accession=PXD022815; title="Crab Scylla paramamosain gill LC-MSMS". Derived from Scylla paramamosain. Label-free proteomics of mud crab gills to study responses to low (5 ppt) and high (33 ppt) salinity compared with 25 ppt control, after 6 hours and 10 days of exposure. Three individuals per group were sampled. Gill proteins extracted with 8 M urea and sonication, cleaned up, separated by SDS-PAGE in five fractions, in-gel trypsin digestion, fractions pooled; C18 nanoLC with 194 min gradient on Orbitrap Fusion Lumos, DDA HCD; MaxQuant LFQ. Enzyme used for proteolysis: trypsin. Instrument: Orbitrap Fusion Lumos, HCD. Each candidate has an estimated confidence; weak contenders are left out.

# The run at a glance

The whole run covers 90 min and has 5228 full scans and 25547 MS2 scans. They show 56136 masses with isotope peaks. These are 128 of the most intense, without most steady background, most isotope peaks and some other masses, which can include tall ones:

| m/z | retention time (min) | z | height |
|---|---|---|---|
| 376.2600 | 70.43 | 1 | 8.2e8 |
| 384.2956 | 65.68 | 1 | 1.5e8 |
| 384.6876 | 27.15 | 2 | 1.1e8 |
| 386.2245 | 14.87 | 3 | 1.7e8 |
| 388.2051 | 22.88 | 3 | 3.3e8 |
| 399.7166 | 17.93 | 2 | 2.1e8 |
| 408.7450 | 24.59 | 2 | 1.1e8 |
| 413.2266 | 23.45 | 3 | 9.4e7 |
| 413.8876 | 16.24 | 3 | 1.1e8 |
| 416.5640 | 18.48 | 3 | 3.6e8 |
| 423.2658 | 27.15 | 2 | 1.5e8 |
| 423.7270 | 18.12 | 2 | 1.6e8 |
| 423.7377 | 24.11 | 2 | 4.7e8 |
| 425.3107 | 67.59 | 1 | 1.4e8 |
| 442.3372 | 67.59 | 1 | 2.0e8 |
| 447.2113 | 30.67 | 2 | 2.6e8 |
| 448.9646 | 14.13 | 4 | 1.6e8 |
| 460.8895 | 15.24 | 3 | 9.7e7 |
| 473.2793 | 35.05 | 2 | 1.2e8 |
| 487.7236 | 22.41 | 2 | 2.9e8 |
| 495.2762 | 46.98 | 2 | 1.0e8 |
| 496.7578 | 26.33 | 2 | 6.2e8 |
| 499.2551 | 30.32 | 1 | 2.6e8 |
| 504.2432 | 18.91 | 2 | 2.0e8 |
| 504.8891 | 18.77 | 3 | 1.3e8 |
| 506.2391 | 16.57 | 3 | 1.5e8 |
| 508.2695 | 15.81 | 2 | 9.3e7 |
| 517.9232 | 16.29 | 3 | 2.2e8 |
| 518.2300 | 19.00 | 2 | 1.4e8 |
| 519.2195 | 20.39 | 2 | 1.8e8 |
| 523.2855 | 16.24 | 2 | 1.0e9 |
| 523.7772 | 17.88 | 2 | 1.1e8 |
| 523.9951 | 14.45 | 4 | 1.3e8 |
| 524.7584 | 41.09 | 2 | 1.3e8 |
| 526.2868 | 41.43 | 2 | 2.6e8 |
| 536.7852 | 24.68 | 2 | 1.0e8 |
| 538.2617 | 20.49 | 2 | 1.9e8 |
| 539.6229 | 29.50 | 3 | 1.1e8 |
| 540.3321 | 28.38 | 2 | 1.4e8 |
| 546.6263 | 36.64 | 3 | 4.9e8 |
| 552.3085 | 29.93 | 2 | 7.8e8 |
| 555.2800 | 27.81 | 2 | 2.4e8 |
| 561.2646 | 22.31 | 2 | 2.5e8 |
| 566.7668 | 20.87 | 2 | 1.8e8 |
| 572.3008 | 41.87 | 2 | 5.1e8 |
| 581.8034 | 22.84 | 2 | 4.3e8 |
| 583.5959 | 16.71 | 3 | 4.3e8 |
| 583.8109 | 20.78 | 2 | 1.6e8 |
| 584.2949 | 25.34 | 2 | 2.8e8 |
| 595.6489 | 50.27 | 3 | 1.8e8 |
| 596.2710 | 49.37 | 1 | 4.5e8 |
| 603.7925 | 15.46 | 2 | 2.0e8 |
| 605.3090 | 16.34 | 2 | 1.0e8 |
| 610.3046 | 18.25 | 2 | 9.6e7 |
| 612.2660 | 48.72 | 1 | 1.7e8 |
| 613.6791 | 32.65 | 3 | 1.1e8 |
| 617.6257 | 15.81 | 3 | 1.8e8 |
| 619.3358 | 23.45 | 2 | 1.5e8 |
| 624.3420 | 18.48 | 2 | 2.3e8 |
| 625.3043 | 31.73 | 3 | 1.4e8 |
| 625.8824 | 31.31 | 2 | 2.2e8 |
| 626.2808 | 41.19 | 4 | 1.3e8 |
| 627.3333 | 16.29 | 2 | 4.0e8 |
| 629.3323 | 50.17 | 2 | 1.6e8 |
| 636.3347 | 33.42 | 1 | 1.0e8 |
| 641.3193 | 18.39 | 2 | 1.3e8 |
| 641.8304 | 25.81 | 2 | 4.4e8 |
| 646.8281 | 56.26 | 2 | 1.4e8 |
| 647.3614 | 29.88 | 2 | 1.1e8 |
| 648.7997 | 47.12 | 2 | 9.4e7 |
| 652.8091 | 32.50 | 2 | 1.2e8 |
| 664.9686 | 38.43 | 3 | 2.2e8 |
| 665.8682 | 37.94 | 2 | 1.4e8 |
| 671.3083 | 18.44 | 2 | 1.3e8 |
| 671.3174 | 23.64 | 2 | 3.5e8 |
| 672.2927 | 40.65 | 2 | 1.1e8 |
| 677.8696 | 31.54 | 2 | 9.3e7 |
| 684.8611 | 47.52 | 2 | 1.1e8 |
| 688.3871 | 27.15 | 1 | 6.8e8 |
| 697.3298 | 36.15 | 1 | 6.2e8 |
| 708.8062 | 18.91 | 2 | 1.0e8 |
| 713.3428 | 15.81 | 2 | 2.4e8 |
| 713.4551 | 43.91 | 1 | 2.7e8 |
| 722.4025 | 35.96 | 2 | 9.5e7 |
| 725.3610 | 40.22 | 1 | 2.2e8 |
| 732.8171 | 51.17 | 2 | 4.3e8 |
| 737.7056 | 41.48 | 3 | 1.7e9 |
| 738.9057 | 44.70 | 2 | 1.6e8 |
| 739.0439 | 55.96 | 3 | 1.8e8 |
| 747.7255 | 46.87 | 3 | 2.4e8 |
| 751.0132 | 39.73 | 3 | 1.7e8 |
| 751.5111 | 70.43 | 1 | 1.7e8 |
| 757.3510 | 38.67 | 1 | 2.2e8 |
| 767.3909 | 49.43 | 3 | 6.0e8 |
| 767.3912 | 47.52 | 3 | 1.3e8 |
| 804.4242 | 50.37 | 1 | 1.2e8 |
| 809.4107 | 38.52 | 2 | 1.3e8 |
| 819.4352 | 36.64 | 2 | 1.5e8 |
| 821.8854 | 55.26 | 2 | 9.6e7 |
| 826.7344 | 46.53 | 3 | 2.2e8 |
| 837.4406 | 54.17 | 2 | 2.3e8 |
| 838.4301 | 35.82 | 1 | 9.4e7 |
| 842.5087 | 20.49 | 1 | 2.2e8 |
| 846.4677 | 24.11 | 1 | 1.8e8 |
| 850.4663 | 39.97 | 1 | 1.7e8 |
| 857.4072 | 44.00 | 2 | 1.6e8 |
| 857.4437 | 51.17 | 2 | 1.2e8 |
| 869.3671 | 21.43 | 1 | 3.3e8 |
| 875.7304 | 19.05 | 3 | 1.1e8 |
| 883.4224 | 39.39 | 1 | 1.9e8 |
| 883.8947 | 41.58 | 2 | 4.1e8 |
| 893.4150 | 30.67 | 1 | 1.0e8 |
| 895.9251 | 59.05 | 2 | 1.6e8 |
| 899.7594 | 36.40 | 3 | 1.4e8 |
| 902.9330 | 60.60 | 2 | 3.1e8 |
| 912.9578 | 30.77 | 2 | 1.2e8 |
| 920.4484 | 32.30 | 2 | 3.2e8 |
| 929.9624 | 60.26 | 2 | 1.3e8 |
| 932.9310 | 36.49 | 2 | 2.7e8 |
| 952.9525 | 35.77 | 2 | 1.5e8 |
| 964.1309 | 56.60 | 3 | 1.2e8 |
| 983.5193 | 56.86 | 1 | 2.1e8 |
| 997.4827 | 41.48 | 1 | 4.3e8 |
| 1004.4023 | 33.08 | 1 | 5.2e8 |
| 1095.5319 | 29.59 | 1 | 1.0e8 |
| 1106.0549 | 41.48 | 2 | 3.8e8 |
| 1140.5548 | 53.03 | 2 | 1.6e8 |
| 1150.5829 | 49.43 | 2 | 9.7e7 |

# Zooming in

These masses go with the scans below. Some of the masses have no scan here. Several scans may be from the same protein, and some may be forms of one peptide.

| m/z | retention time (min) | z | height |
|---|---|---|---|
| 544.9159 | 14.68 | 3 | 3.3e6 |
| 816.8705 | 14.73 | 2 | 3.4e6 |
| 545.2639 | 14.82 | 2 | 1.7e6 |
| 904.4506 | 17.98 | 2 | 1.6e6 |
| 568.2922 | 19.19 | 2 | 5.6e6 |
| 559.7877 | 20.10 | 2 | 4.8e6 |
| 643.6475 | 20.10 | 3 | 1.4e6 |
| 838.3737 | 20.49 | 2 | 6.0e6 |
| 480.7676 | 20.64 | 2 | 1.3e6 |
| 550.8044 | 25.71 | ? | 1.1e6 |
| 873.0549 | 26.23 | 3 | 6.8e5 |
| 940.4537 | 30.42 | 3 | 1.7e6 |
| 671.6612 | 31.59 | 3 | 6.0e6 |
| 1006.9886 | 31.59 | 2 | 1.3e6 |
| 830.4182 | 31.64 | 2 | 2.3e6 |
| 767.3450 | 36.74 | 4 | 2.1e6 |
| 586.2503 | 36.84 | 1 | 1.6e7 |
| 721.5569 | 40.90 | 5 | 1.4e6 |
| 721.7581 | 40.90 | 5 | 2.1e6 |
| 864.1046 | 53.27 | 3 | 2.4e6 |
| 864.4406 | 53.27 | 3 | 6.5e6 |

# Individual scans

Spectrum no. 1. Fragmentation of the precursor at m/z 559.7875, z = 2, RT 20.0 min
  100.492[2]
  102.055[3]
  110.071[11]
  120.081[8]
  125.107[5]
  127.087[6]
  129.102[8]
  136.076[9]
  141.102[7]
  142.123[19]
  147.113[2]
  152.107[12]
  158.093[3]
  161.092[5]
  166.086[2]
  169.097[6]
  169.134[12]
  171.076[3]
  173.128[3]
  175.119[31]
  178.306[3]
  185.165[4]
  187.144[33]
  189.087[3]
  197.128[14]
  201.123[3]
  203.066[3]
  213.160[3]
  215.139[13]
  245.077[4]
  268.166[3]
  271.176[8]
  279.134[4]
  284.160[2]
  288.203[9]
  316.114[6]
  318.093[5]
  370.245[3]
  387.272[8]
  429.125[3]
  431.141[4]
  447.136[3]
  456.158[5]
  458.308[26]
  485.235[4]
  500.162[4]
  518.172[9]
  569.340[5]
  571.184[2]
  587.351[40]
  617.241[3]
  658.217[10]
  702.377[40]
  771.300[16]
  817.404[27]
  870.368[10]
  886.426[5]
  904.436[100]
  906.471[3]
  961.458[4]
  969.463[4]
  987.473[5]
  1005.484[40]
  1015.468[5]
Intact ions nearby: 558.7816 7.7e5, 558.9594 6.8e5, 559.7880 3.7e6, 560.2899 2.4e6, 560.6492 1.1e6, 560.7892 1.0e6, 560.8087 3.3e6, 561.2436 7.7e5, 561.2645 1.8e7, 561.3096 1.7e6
First choice: LTSDDEAVLR, very high
Source protein: Calponin-homology (CH) domain-containing protein (O3P69_019218, A0AAW0SWZ8)
Explained peaks:
175.119,y1
288.203,y2
387.272,y3
458.308,y4
587.351,y5
702.377,y6
817.404,y7
904.436,y8
1005.484,y9
215.139,b2
158.093,y1-NH3
271.176,y2-NH3
370.245,y3-NH3
569.340,y5-H2O
886.426,y8-H2O
987.473,y9-H2O
197.128,b2-H2O
284.160,b3-H2O
187.144,a2
161.092,int TS-CO
171.076,int TS-H2O
185.165,int VL-CO
189.087,int TS
203.066,int SD
213.160,int VL
245.077,int DE
316.114,int DEA
318.093,int SDD
431.141,int DDEA
447.136,int SDDE
102.055,Imm-E

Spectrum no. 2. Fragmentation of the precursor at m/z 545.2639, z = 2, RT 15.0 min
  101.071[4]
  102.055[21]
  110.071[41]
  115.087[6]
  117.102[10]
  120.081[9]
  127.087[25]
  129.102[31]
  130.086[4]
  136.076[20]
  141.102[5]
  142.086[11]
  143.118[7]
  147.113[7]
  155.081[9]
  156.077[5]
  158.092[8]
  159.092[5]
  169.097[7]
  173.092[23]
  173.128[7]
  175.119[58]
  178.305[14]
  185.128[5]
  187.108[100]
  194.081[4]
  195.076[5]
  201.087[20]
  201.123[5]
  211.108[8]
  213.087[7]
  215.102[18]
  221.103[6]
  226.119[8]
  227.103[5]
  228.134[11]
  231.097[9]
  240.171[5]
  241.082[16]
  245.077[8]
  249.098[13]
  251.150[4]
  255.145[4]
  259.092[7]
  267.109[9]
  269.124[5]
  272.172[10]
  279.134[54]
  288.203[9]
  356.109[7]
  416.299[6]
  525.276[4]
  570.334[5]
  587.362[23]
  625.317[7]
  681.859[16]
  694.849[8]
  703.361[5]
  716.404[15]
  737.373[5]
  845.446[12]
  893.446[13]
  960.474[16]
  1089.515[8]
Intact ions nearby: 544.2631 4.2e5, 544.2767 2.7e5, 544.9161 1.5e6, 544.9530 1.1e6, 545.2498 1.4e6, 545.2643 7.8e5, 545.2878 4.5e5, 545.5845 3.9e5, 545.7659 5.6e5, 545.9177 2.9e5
First choice: EDEEGNKIR, very high
Source protein: Calponin-homology (CH) domain-containing protein (O3P69_019218, A0AAW0SWZ8)
Explained peaks:
175.119,y1
288.203,y2
416.299,y3
587.362,y5
716.404,y6
845.446,y7
960.474,y8
245.077,b2
158.092,y1-NH3
570.334,y5-NH3
356.109,b3-H2O
102.055,a1
1089.515,p

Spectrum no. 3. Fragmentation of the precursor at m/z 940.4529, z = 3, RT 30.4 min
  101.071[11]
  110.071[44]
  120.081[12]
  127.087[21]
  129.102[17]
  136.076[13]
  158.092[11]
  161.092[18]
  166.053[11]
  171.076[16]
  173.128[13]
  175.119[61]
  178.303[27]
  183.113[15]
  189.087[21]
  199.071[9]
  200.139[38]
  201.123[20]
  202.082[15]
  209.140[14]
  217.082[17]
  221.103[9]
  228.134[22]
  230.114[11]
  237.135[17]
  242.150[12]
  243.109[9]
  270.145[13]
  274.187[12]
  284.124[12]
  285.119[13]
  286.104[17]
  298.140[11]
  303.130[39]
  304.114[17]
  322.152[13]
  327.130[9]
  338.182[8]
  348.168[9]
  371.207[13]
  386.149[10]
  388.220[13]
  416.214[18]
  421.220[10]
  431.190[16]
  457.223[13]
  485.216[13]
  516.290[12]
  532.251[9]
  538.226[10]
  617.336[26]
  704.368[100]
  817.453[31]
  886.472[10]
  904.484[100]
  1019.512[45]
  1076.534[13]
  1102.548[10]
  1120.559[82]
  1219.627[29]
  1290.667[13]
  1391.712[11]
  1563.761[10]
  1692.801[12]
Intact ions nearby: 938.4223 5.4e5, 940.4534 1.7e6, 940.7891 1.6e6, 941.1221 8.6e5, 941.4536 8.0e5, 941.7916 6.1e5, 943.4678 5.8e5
First choice: TSNIQVTM(ox)HVEGDTAVTDSISTQNVR, very high
Source protein: Calponin-homology (CH) domain-containing protein (O3P69_019218, A0AAW0SWZ8)
Explained peaks:
175.119,y1
274.187,y2
516.290,y4
617.336,y5
704.368,y6
817.453,y7
904.484,y8
1019.512,y9
1120.559,y10
1219.627,y11
1290.667,y12
1391.712,y13
1563.761,y15
1692.801,y16
189.087,b2
303.130,b3
416.214,b4
158.092,y1-NH3
371.207,y3-NH3
886.472,y8-H2O
1102.548,y10-H2O
171.076,b2-H2O
285.119,b3-H2O
286.104,b3-NH3
161.092,a2
388.220,a4
173.128,int VT-CO
183.113,int VT-H2O
199.071,int DT-H2O
200.139,int NI-CO
201.123,int VT
202.082,int SN
209.140,int HV-CO
217.082,int DT
228.134,int NI
230.114,int TQ
237.135,int HV
242.150,int IQ
243.109,int QN
304.114,int TDS
386.149,int TM(ox)H
431.190,int STQN
485.216,int VTM(ox)H
101.071,Imm-Q
110.071,Imm-H

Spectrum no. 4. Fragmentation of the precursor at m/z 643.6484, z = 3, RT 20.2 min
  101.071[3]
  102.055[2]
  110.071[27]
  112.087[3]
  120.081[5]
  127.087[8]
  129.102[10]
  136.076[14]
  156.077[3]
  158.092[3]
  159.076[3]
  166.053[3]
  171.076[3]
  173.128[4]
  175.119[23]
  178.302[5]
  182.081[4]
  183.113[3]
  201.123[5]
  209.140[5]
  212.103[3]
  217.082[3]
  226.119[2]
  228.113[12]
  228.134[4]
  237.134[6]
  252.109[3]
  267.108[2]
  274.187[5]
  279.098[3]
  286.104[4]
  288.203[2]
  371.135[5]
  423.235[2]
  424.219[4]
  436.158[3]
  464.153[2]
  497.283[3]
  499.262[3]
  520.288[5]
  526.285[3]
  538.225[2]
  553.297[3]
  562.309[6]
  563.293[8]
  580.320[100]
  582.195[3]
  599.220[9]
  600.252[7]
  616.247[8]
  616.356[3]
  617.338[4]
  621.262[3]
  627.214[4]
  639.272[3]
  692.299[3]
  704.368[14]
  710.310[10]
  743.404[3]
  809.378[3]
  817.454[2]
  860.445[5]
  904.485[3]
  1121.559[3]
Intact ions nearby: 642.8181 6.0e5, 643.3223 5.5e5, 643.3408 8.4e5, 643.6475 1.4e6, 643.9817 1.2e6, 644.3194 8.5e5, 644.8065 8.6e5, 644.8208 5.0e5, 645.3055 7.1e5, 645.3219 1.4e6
Against scan 3, this peptide measures about 890.41 Da lighter. The peaks in common include scan 3's y1, y2, y5, y6, y7 and y8.
First choice: HVEGDTAVTDSISTQNVR, very high
Source protein: Calponin-homology (CH) domain-containing protein (O3P69_019218, A0AAW0SWZ8)
Explained peaks:
175.119,y1
274.187,y2
617.338,y5
704.368,y6
817.454,y7
904.485,y8
237.134,b2
212.103,b4 2+
538.225,b5
639.272,b6
710.310,b7
809.378,b8
158.092,y1-NH3
499.262,y4-NH3
621.262,b6-H2O
692.299,b7-H2O
209.140,a2
101.071,Imm-Q
102.055,Imm-E
110.071,Imm-H
112.087,Imm-R-NH3

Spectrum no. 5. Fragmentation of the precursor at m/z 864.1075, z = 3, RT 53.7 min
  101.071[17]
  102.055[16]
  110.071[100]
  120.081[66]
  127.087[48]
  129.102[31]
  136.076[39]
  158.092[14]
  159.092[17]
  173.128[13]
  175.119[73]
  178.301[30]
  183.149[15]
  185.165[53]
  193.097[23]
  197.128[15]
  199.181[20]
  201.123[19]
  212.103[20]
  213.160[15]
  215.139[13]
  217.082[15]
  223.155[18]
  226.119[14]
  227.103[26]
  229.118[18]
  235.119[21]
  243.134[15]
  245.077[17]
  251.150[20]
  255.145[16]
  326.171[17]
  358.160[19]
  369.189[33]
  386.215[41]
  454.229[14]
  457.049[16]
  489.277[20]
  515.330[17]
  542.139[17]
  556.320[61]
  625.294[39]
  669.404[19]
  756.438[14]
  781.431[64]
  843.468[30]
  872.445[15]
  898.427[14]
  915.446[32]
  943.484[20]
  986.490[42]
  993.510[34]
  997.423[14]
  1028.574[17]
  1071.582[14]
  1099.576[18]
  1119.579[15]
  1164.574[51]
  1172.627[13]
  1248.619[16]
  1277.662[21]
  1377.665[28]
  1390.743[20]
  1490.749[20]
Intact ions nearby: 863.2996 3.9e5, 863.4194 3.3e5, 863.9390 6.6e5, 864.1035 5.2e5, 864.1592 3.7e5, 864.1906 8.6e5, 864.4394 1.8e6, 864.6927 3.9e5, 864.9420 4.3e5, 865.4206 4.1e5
First choice: LVDSEGEIDEILIGNPDHEVLQR, high
Source protein: Calponin-homology (CH) domain-containing protein (O3P69_019218, A0AAW0SWZ8)
Explained peaks:
175.119,y1
515.330,y4
781.431,y6
993.510,y8
1164.574,y10
1277.662,y11
1390.743,y12
213.160,b2
158.092,y1-NH3
185.165,a2
358.160,int EID
101.071,Imm-Q
102.055,Imm-E
110.071,Imm-H

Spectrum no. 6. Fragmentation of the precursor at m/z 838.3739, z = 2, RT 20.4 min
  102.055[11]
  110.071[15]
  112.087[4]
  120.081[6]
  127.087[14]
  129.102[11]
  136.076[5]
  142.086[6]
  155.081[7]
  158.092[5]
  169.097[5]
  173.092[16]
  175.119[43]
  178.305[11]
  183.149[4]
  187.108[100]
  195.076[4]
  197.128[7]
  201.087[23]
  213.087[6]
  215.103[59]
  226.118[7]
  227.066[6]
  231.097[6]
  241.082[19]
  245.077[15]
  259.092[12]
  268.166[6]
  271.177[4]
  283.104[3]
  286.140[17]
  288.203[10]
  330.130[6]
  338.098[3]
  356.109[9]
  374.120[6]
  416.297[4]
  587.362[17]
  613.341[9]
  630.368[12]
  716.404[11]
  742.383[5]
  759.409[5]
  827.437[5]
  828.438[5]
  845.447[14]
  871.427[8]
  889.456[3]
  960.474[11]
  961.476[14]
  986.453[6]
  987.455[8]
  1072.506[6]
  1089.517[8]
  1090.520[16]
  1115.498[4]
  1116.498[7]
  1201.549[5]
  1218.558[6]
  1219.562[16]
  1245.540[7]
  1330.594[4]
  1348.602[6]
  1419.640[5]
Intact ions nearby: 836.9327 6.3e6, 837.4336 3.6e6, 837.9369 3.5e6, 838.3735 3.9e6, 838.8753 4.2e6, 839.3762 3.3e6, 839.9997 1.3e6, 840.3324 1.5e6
First choice: unknown

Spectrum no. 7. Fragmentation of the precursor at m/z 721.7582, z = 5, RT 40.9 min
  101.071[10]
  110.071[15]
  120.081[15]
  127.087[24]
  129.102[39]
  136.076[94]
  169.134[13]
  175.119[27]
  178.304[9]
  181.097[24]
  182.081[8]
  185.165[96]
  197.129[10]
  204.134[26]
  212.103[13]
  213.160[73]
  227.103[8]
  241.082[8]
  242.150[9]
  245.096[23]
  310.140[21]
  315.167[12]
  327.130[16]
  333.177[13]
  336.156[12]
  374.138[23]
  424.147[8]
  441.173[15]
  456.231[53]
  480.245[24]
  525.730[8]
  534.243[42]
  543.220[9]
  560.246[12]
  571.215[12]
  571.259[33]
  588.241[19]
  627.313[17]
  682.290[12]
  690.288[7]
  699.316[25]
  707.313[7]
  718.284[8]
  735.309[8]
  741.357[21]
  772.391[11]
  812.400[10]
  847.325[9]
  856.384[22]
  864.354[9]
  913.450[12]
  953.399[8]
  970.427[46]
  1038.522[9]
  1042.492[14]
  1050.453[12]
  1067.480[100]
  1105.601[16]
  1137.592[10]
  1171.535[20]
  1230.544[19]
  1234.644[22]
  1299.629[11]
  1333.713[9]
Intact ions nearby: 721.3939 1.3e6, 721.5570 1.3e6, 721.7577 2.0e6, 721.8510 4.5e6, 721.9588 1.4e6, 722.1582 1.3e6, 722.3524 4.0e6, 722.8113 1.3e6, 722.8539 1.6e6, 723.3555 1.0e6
First choice: M(ox)PEPVLQVARPEDEVLQEEVKEETLQDGSHR at M+1, moderate; else MP(ox)EPVLQVARPEDEVLQEEVKEETLQDGSHR at M+1, very low
Source protein: Calponin-homology (CH) domain-containing protein (O3P69_019218, A0AAW0SWZ8)
Explained peaks under the best match:
175.119,y1
456.231,y4
571.259,y5
699.316,y6
812.400,y7
913.450,y8
1042.492,y9
1171.535,y10
1299.629,y11
245.096,b2
374.138,b3
682.290,y6-NH3
181.097,b2-CH4SO
310.140,b3-CH4SO
101.071,Imm-Q
110.071,Imm-H

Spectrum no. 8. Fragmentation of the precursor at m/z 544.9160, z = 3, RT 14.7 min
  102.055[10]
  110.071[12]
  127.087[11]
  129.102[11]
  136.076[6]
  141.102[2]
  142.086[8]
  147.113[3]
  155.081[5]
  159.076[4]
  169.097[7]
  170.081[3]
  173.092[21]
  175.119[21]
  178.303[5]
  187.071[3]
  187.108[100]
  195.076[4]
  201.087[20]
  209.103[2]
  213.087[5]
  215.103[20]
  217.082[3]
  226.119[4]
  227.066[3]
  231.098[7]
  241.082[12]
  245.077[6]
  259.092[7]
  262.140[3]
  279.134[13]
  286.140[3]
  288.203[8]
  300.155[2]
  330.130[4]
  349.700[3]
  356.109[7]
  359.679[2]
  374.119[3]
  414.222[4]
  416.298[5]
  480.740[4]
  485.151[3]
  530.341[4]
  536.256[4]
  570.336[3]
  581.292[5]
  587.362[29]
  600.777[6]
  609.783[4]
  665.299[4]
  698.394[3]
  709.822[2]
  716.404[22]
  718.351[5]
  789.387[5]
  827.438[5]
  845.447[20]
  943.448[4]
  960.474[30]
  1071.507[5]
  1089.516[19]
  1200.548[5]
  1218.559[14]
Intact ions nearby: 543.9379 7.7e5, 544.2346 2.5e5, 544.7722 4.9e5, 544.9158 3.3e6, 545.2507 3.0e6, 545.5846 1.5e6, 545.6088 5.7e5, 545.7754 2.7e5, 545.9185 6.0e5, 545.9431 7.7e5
Relative to scan 2, the neutral mass is about 543.21 Da heavier. The peaks in common include scan 2's y1, y2, y3, y5, y6, y7 and y8.
First choice: DVAEEEDEEGNKIR, very high
Source protein: Calponin-homology (CH) domain-containing protein (O3P69_019218, A0AAW0SWZ8)
Explained peaks:
175.119,y1
288.203,y2
416.298,y3
530.341,y4
587.362,y5
716.404,y6
845.447,y7
960.474,y8
480.740,y8 2+
1089.516,y9
1218.559,y10
609.783,y10 2+
709.822,y12 2+
215.103,b2
286.140,b3
570.336,y5-NH3
698.394,y6-H2O
349.700,y6-H2O 2+
827.438,y7-H2O
414.222,y7-H2O 2+
943.448,y8-NH3
1071.507,y9-H2O
536.256,y9-H2O 2+
1200.548,y10-H2O
600.777,y10-H2O 2+
665.299,y11-H2O 2+
187.108,a2
159.076,int EG-CO
173.092,int AE-CO
187.071,int EG
201.087,int AE
217.082,int ED-CO
227.066,int ED-H2O
231.098,int EE-CO
241.082,int EE-H2O
245.077,int ED
259.092,int EE
300.155,int VAE
330.130,int AEE
356.109,int EED-H2O
374.119,int EED
102.055,Imm-E

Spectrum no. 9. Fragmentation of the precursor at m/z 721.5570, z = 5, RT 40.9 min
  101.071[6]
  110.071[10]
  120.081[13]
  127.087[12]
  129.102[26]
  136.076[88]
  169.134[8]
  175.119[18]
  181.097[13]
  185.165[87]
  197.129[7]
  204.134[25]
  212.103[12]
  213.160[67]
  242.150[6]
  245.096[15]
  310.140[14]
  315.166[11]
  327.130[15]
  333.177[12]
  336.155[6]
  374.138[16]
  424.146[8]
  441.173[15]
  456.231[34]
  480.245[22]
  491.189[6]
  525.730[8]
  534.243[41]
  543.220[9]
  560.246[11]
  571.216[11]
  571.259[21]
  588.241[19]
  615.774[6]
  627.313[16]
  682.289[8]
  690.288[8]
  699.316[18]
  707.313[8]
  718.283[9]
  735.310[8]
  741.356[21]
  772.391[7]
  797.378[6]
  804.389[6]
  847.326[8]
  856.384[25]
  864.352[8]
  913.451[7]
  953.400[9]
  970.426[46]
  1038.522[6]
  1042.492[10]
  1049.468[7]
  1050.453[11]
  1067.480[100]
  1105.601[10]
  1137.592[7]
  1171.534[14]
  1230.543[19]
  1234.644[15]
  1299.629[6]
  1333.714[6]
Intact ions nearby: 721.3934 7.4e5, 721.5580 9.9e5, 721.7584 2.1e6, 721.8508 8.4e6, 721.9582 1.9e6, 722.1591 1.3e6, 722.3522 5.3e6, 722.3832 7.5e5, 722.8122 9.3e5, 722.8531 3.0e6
First choice: M(ox)PEPVLQVARPEDEVLQEEVKEETLQDGSHR, high
Source protein: Calponin-homology (CH) domain-containing protein (O3P69_019218, A0AAW0SWZ8)
Explained peaks:
175.119,y1
456.231,y4
571.259,y5
699.316,y6
913.451,y8
1042.492,y9
1171.534,y10
1299.629,y11
245.096,b2
374.138,b3
804.389,b14 2+
682.289,y6-NH3
181.097,b2-CH4SO
310.140,b3-CH4SO
101.071,Imm-Q
110.071,Imm-H
Apparently also in the isolation window: VLYPNDNFFEGK (2+), giving y2 204.134, b2 213.160, y3 333.177, y4 480.245, y5 627.313, y6 741.356, y7 856.384, y8 970.426, y9 1067.480, y10 1230.543

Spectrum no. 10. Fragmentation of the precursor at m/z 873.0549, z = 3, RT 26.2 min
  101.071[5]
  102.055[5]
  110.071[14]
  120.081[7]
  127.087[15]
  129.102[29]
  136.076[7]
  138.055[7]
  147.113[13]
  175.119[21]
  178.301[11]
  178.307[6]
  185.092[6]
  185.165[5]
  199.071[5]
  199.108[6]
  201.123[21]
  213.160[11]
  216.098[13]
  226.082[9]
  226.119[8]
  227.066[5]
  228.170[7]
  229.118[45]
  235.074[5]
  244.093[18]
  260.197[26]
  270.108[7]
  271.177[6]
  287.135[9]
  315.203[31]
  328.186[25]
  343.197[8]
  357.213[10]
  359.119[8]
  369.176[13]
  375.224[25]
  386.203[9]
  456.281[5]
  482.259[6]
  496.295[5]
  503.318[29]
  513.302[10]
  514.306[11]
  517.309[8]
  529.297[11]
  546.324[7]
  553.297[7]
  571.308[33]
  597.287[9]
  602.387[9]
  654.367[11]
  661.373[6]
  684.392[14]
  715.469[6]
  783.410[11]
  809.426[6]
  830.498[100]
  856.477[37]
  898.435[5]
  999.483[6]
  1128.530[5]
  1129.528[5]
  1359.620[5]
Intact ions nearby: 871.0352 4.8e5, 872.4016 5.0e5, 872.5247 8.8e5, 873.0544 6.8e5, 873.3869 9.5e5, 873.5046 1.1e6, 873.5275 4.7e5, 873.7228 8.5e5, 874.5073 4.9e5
First choice: NEDDQLISTNETEETDEHGATIR, high
Source protein: Calponin-homology (CH) domain-containing protein (O3P69_019218, A0AAW0SWZ8)
Explained peaks:
175.119,y1
517.309,y5
654.367,y6
783.410,y7
898.435,y8
999.483,y9
1128.530,y10
244.093,b2
359.119,b3
271.177,y2-NH3
226.082,b2-H2O
227.066,b2-NH3
216.098,a2
101.071,Imm-Q
102.055,Imm-E
110.071,Imm-H
1129.528,y10 13C

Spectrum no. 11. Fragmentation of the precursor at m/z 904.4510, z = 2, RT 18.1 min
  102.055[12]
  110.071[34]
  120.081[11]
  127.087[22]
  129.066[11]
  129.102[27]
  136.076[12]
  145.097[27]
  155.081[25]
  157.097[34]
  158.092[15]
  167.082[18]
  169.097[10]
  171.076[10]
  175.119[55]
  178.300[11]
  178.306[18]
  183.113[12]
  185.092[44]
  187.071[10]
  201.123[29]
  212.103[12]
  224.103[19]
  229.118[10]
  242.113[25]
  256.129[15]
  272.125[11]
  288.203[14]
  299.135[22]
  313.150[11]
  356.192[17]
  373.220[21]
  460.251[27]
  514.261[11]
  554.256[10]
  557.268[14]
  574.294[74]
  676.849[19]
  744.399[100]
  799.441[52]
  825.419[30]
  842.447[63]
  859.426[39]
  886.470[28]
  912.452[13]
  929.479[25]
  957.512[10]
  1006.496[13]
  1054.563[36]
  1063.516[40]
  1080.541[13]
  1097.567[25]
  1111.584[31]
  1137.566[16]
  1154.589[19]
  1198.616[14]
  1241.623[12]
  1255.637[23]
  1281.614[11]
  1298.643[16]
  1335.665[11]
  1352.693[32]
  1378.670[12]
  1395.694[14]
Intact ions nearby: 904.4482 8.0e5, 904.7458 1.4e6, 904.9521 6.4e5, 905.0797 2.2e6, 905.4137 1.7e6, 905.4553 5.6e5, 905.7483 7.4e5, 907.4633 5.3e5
First choice: unknown

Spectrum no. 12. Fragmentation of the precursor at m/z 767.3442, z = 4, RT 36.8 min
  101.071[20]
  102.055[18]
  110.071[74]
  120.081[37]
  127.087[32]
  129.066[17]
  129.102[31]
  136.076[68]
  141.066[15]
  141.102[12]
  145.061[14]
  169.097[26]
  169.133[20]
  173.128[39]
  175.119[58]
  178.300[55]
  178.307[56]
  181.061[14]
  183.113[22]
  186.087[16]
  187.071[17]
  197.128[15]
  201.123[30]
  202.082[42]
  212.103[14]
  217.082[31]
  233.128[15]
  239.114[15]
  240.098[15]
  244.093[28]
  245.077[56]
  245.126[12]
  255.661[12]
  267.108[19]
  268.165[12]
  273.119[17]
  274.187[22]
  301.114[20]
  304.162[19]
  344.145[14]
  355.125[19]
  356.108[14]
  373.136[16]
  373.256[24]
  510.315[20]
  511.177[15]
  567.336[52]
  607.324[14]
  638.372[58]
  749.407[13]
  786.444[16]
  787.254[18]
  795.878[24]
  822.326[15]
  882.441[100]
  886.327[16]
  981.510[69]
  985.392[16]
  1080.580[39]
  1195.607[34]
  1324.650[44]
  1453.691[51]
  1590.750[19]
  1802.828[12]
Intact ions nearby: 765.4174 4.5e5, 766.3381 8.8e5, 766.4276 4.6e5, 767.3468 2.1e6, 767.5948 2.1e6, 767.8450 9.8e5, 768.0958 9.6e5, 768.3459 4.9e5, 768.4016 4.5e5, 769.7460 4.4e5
First choice: LSGGADEQDEVVM(ox)EHEEDVVDEAGHVVR, very high
Source protein: Calponin-homology (CH) domain-containing protein (O3P69_019218, A0AAW0SWZ8)
Explained peaks:
175.119,y1
274.187,y2
373.256,y3
510.315,y4
255.661,y4 2+
567.336,y5
638.372,y6
882.441,y8
981.510,y9
1080.580,y10
1195.607,y11
1324.650,y12
1453.691,y13
1590.750,y14
795.878,y14 2+
201.123,b2
749.407,y7-H2O
1802.828,y16-CH4SO
183.113,b2-H2O
173.128,a2
129.066,int GA
145.061,int SG
186.087,int GGA
187.071,int AD
202.082,int SGG
217.082,int DE-CO
239.114,int EH-CO
244.093,int QD
245.077,int DE
267.108,int EH
273.119,int SGGA
301.114,int GGAD
344.145,int DEV
355.125,int DEQ-H2O
373.136,int DEQ
511.177,int HEED
101.071,Imm-Q
102.055,Imm-E
110.071,Imm-H

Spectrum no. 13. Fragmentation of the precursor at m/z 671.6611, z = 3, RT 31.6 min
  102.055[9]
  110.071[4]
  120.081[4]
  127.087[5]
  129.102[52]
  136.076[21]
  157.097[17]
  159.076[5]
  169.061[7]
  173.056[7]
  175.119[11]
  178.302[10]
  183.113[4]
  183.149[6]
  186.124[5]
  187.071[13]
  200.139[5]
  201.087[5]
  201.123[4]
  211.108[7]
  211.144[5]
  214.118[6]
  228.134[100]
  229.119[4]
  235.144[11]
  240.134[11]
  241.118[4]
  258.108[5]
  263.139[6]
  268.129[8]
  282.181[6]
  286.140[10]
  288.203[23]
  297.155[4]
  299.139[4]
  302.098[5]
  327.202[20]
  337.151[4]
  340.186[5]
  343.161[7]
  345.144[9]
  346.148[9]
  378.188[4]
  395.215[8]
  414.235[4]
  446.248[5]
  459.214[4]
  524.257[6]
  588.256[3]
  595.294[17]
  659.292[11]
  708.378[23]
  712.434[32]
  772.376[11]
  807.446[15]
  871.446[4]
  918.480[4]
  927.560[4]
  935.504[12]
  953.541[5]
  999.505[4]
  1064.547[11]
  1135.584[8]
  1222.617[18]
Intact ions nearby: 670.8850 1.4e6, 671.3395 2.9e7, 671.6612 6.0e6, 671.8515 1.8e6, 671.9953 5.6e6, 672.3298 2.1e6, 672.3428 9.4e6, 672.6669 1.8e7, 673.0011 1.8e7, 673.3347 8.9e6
First choice: GVEGVEGVSAEQVIAEHM(ox)R, very high
Source protein: Calponin-homology (CH) domain-containing protein (O3P69_019218, A0AAW0SWZ8)
Explained peaks:
175.119,y1
459.214,y3
588.256,y4
659.292,y5
772.376,y6
871.446,y7
999.505,y8
157.097,b2
286.140,b3
343.161,b4
395.215,y3-CH4SO
524.257,y4-CH4SO
595.294,y5-CH4SO
708.378,y6-CH4SO
807.446,y7-CH4SO
935.504,y8-CH4SO
1064.547,y9-CH4SO
1135.584,y10-CH4SO
1222.617,y11-CH4SO
268.129,b3-H2O
129.102,a2
102.055,Imm-E
110.071,Imm-H

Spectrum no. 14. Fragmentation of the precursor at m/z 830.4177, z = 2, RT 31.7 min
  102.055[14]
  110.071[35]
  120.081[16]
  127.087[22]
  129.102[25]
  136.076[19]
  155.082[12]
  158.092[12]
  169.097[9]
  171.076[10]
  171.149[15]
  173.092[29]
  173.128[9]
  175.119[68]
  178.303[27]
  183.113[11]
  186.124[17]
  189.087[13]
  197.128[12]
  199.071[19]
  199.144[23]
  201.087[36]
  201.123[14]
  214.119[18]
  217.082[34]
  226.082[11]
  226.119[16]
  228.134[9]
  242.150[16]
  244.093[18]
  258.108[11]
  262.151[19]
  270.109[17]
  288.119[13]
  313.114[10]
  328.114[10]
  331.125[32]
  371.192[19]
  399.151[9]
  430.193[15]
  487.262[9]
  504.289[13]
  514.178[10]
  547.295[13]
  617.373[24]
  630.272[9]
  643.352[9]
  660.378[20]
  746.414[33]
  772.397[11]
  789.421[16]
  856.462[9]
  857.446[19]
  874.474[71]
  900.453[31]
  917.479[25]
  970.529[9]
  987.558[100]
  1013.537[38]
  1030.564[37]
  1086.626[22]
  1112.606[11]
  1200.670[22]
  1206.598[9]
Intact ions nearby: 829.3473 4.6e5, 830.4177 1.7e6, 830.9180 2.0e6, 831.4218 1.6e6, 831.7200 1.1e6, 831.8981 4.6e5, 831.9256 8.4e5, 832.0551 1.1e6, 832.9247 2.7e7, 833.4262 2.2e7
First choice: (carb)-AESENVIQELNKSR, low; else AESENVIQELNK(carb)SR, very low
Source protein: Calponin-homology (CH) domain-containing protein (O3P69_019218, A0AAW0SWZ8), if the peptide is right
Explained peaks under the best match:
175.119,y1
262.151,y2
504.289,y4
617.373,y5
746.414,y6
874.474,y7
987.558,y8
1086.626,y9
1200.670,y10
244.093,b2
331.125,b3
158.092,y1-NH3
487.262,y4-NH3
856.462,y7-H2O
857.446,y7-NH3
970.529,y8-NH3
226.082,b2-H2O
313.114,b3-H2O
371.192,int IQE
430.193,int SENV
102.055,Imm-E

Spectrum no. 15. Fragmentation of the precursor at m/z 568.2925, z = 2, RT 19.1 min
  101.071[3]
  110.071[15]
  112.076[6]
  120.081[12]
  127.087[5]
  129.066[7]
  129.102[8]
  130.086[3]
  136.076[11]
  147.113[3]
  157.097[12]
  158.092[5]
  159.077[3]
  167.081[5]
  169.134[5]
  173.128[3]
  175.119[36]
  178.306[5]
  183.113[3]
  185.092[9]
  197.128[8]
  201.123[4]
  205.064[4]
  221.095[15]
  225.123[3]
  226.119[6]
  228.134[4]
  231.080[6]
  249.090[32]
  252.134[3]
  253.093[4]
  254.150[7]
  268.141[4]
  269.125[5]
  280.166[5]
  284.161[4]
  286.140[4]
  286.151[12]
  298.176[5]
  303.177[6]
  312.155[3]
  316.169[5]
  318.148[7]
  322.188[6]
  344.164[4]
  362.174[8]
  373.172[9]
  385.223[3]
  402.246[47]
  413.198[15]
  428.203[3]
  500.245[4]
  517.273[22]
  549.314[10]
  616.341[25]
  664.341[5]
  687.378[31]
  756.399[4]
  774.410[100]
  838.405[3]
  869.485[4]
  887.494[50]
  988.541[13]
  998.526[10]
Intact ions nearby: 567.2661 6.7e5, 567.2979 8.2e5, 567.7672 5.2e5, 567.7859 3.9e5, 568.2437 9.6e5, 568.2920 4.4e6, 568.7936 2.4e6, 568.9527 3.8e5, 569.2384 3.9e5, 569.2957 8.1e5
First choice: M(ox)TLSAVDVQR, very high
Source protein: Calponin-homology (CH) domain-containing protein (O3P69_019218, A0AAW0SWZ8)
Explained peaks:
175.119,y1
303.177,y2
402.246,y3
517.273,y4
616.341,y5
687.378,y6
774.410,y7
887.494,y8
988.541,y9
249.090,b2
362.174,b3
158.092,y1-NH3
286.151,y2-NH3
385.223,y3-NH3
500.245,y4-NH3
756.399,y7-H2O
869.485,y8-H2O
185.092,b2-CH4SO
231.080,b2-H2O
298.176,b3-CH4SO
344.164,b3-H2O
221.095,a2
159.077,int SA
173.128,int LS-CO
183.113,int LS-H2O
201.123,int LS
228.134,int VQ
286.140,int AVD
373.172,int SAVD
101.071,Imm-Q

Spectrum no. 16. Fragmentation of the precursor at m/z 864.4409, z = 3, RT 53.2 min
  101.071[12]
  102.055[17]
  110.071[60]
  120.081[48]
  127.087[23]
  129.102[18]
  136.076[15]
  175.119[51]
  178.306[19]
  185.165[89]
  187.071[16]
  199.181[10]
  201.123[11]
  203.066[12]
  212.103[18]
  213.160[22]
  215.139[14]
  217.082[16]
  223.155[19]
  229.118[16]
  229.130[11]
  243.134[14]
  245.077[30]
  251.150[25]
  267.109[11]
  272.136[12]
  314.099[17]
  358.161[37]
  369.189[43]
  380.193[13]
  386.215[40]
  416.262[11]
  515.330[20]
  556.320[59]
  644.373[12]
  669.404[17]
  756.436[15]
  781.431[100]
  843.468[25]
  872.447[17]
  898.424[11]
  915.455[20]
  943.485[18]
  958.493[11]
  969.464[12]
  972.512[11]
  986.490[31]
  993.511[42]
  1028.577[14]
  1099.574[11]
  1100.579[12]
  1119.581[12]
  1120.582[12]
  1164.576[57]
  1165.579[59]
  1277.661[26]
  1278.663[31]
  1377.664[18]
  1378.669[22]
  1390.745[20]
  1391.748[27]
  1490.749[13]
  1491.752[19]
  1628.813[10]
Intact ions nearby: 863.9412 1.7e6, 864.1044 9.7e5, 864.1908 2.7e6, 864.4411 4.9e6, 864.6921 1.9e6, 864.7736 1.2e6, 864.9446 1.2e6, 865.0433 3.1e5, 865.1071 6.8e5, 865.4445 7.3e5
First choice: LVDSEGEIDEILIGNPDHEVLQR at M+1, high
Source protein: Calponin-homology (CH) domain-containing protein (O3P69_019218, A0AAW0SWZ8)
Explained peaks:
175.119,y1
416.262,y3
515.330,y4
644.373,y5
781.431,y6
993.511,y8
1164.576,y10
1277.661,y11
1390.745,y12
213.160,b2
185.165,a2
358.161,int EID
101.071,Imm-Q
102.055,Imm-E
110.071,Imm-H
1165.579,y10 13C
1278.663,y11 13C
1391.748,y12 13C

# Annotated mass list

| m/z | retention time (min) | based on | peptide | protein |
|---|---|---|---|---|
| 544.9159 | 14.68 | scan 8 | DVAEEEDEEGNKIR | Calponin-homology (CH) domain-containing protein (A0AAW0SWZ8) |
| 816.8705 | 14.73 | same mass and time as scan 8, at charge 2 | DVAEEEDEEGNKIR | Calponin-homology (CH) domain-containing protein (A0AAW0SWZ8) |
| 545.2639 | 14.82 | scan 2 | EDEEGNKIR | Calponin-homology (CH) domain-containing protein (A0AAW0SWZ8) |
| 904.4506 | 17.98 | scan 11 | no label | - |
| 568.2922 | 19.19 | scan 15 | M(ox)TLSAVDVQR | Calponin-homology (CH) domain-containing protein (A0AAW0SWZ8) |
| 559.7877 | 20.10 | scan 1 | LTSDDEAVLR | Calponin-homology (CH) domain-containing protein (A0AAW0SWZ8) |
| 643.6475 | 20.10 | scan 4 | HVEGDTAVTDSISTQNVR | Calponin-homology (CH) domain-containing protein (A0AAW0SWZ8) |
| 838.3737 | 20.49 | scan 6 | no label | - |
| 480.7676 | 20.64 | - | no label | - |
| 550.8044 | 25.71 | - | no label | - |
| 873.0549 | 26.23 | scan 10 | NEDDQLISTNETEETDEHGATIR | Calponin-homology (CH) domain-containing protein (A0AAW0SWZ8) |
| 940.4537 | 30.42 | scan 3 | TSNIQVTM(ox)HVEGDTAVTDSISTQNVR | Calponin-homology (CH) domain-containing protein (A0AAW0SWZ8) |
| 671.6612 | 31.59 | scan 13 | GVEGVEGVSAEQVIAEHM(ox)R | Calponin-homology (CH) domain-containing protein (A0AAW0SWZ8) |
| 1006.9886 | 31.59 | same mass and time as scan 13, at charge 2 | GVEGVEGVSAEQVIAEHM(ox)R | Calponin-homology (CH) domain-containing protein (A0AAW0SWZ8) |
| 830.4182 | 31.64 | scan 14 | (carb)-AESENVIQELNKSR (uncertain) | Calponin-homology (CH) domain-containing protein (A0AAW0SWZ8), if the peptide is right |
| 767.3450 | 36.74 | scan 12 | LSGGADEQDEVVM(ox)EHEEDVVDEAGHVVR | Calponin-homology (CH) domain-containing protein (A0AAW0SWZ8) |
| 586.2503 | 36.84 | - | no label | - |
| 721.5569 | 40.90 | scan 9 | M(ox)PEPVLQVARPEDEVLQEEVKEETLQDGSHR | Calponin-homology (CH) domain-containing protein (A0AAW0SWZ8) |
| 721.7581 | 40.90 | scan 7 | M(ox)PEPVLQVARPEDEVLQEEVKEETLQDGSHR at M+1 (site uncertain) | Calponin-homology (CH) domain-containing protein (A0AAW0SWZ8) |
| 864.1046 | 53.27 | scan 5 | LVDSEGEIDEILIGNPDHEVLQR | Calponin-homology (CH) domain-containing protein (A0AAW0SWZ8) |
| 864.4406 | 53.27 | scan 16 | LVDSEGEIDEILIGNPDHEVLQR at M+1 | Calponin-homology (CH) domain-containing protein (A0AAW0SWZ8) |

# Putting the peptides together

- Scans 1, 2, 3, 4, 5, 7, 8, 9, 10, 12, 13, 15 and 16: 11 peptides of Calponin-homology (CH) domain-containing protein (O3P69_019218, A0AAW0SWZ8). These scans cover residues 92-117, 125-143, 224-233, 417-444, 469-505, 542-564, 644-653 and 774-804 of its 3357 residues. Scan 14 may belong here too.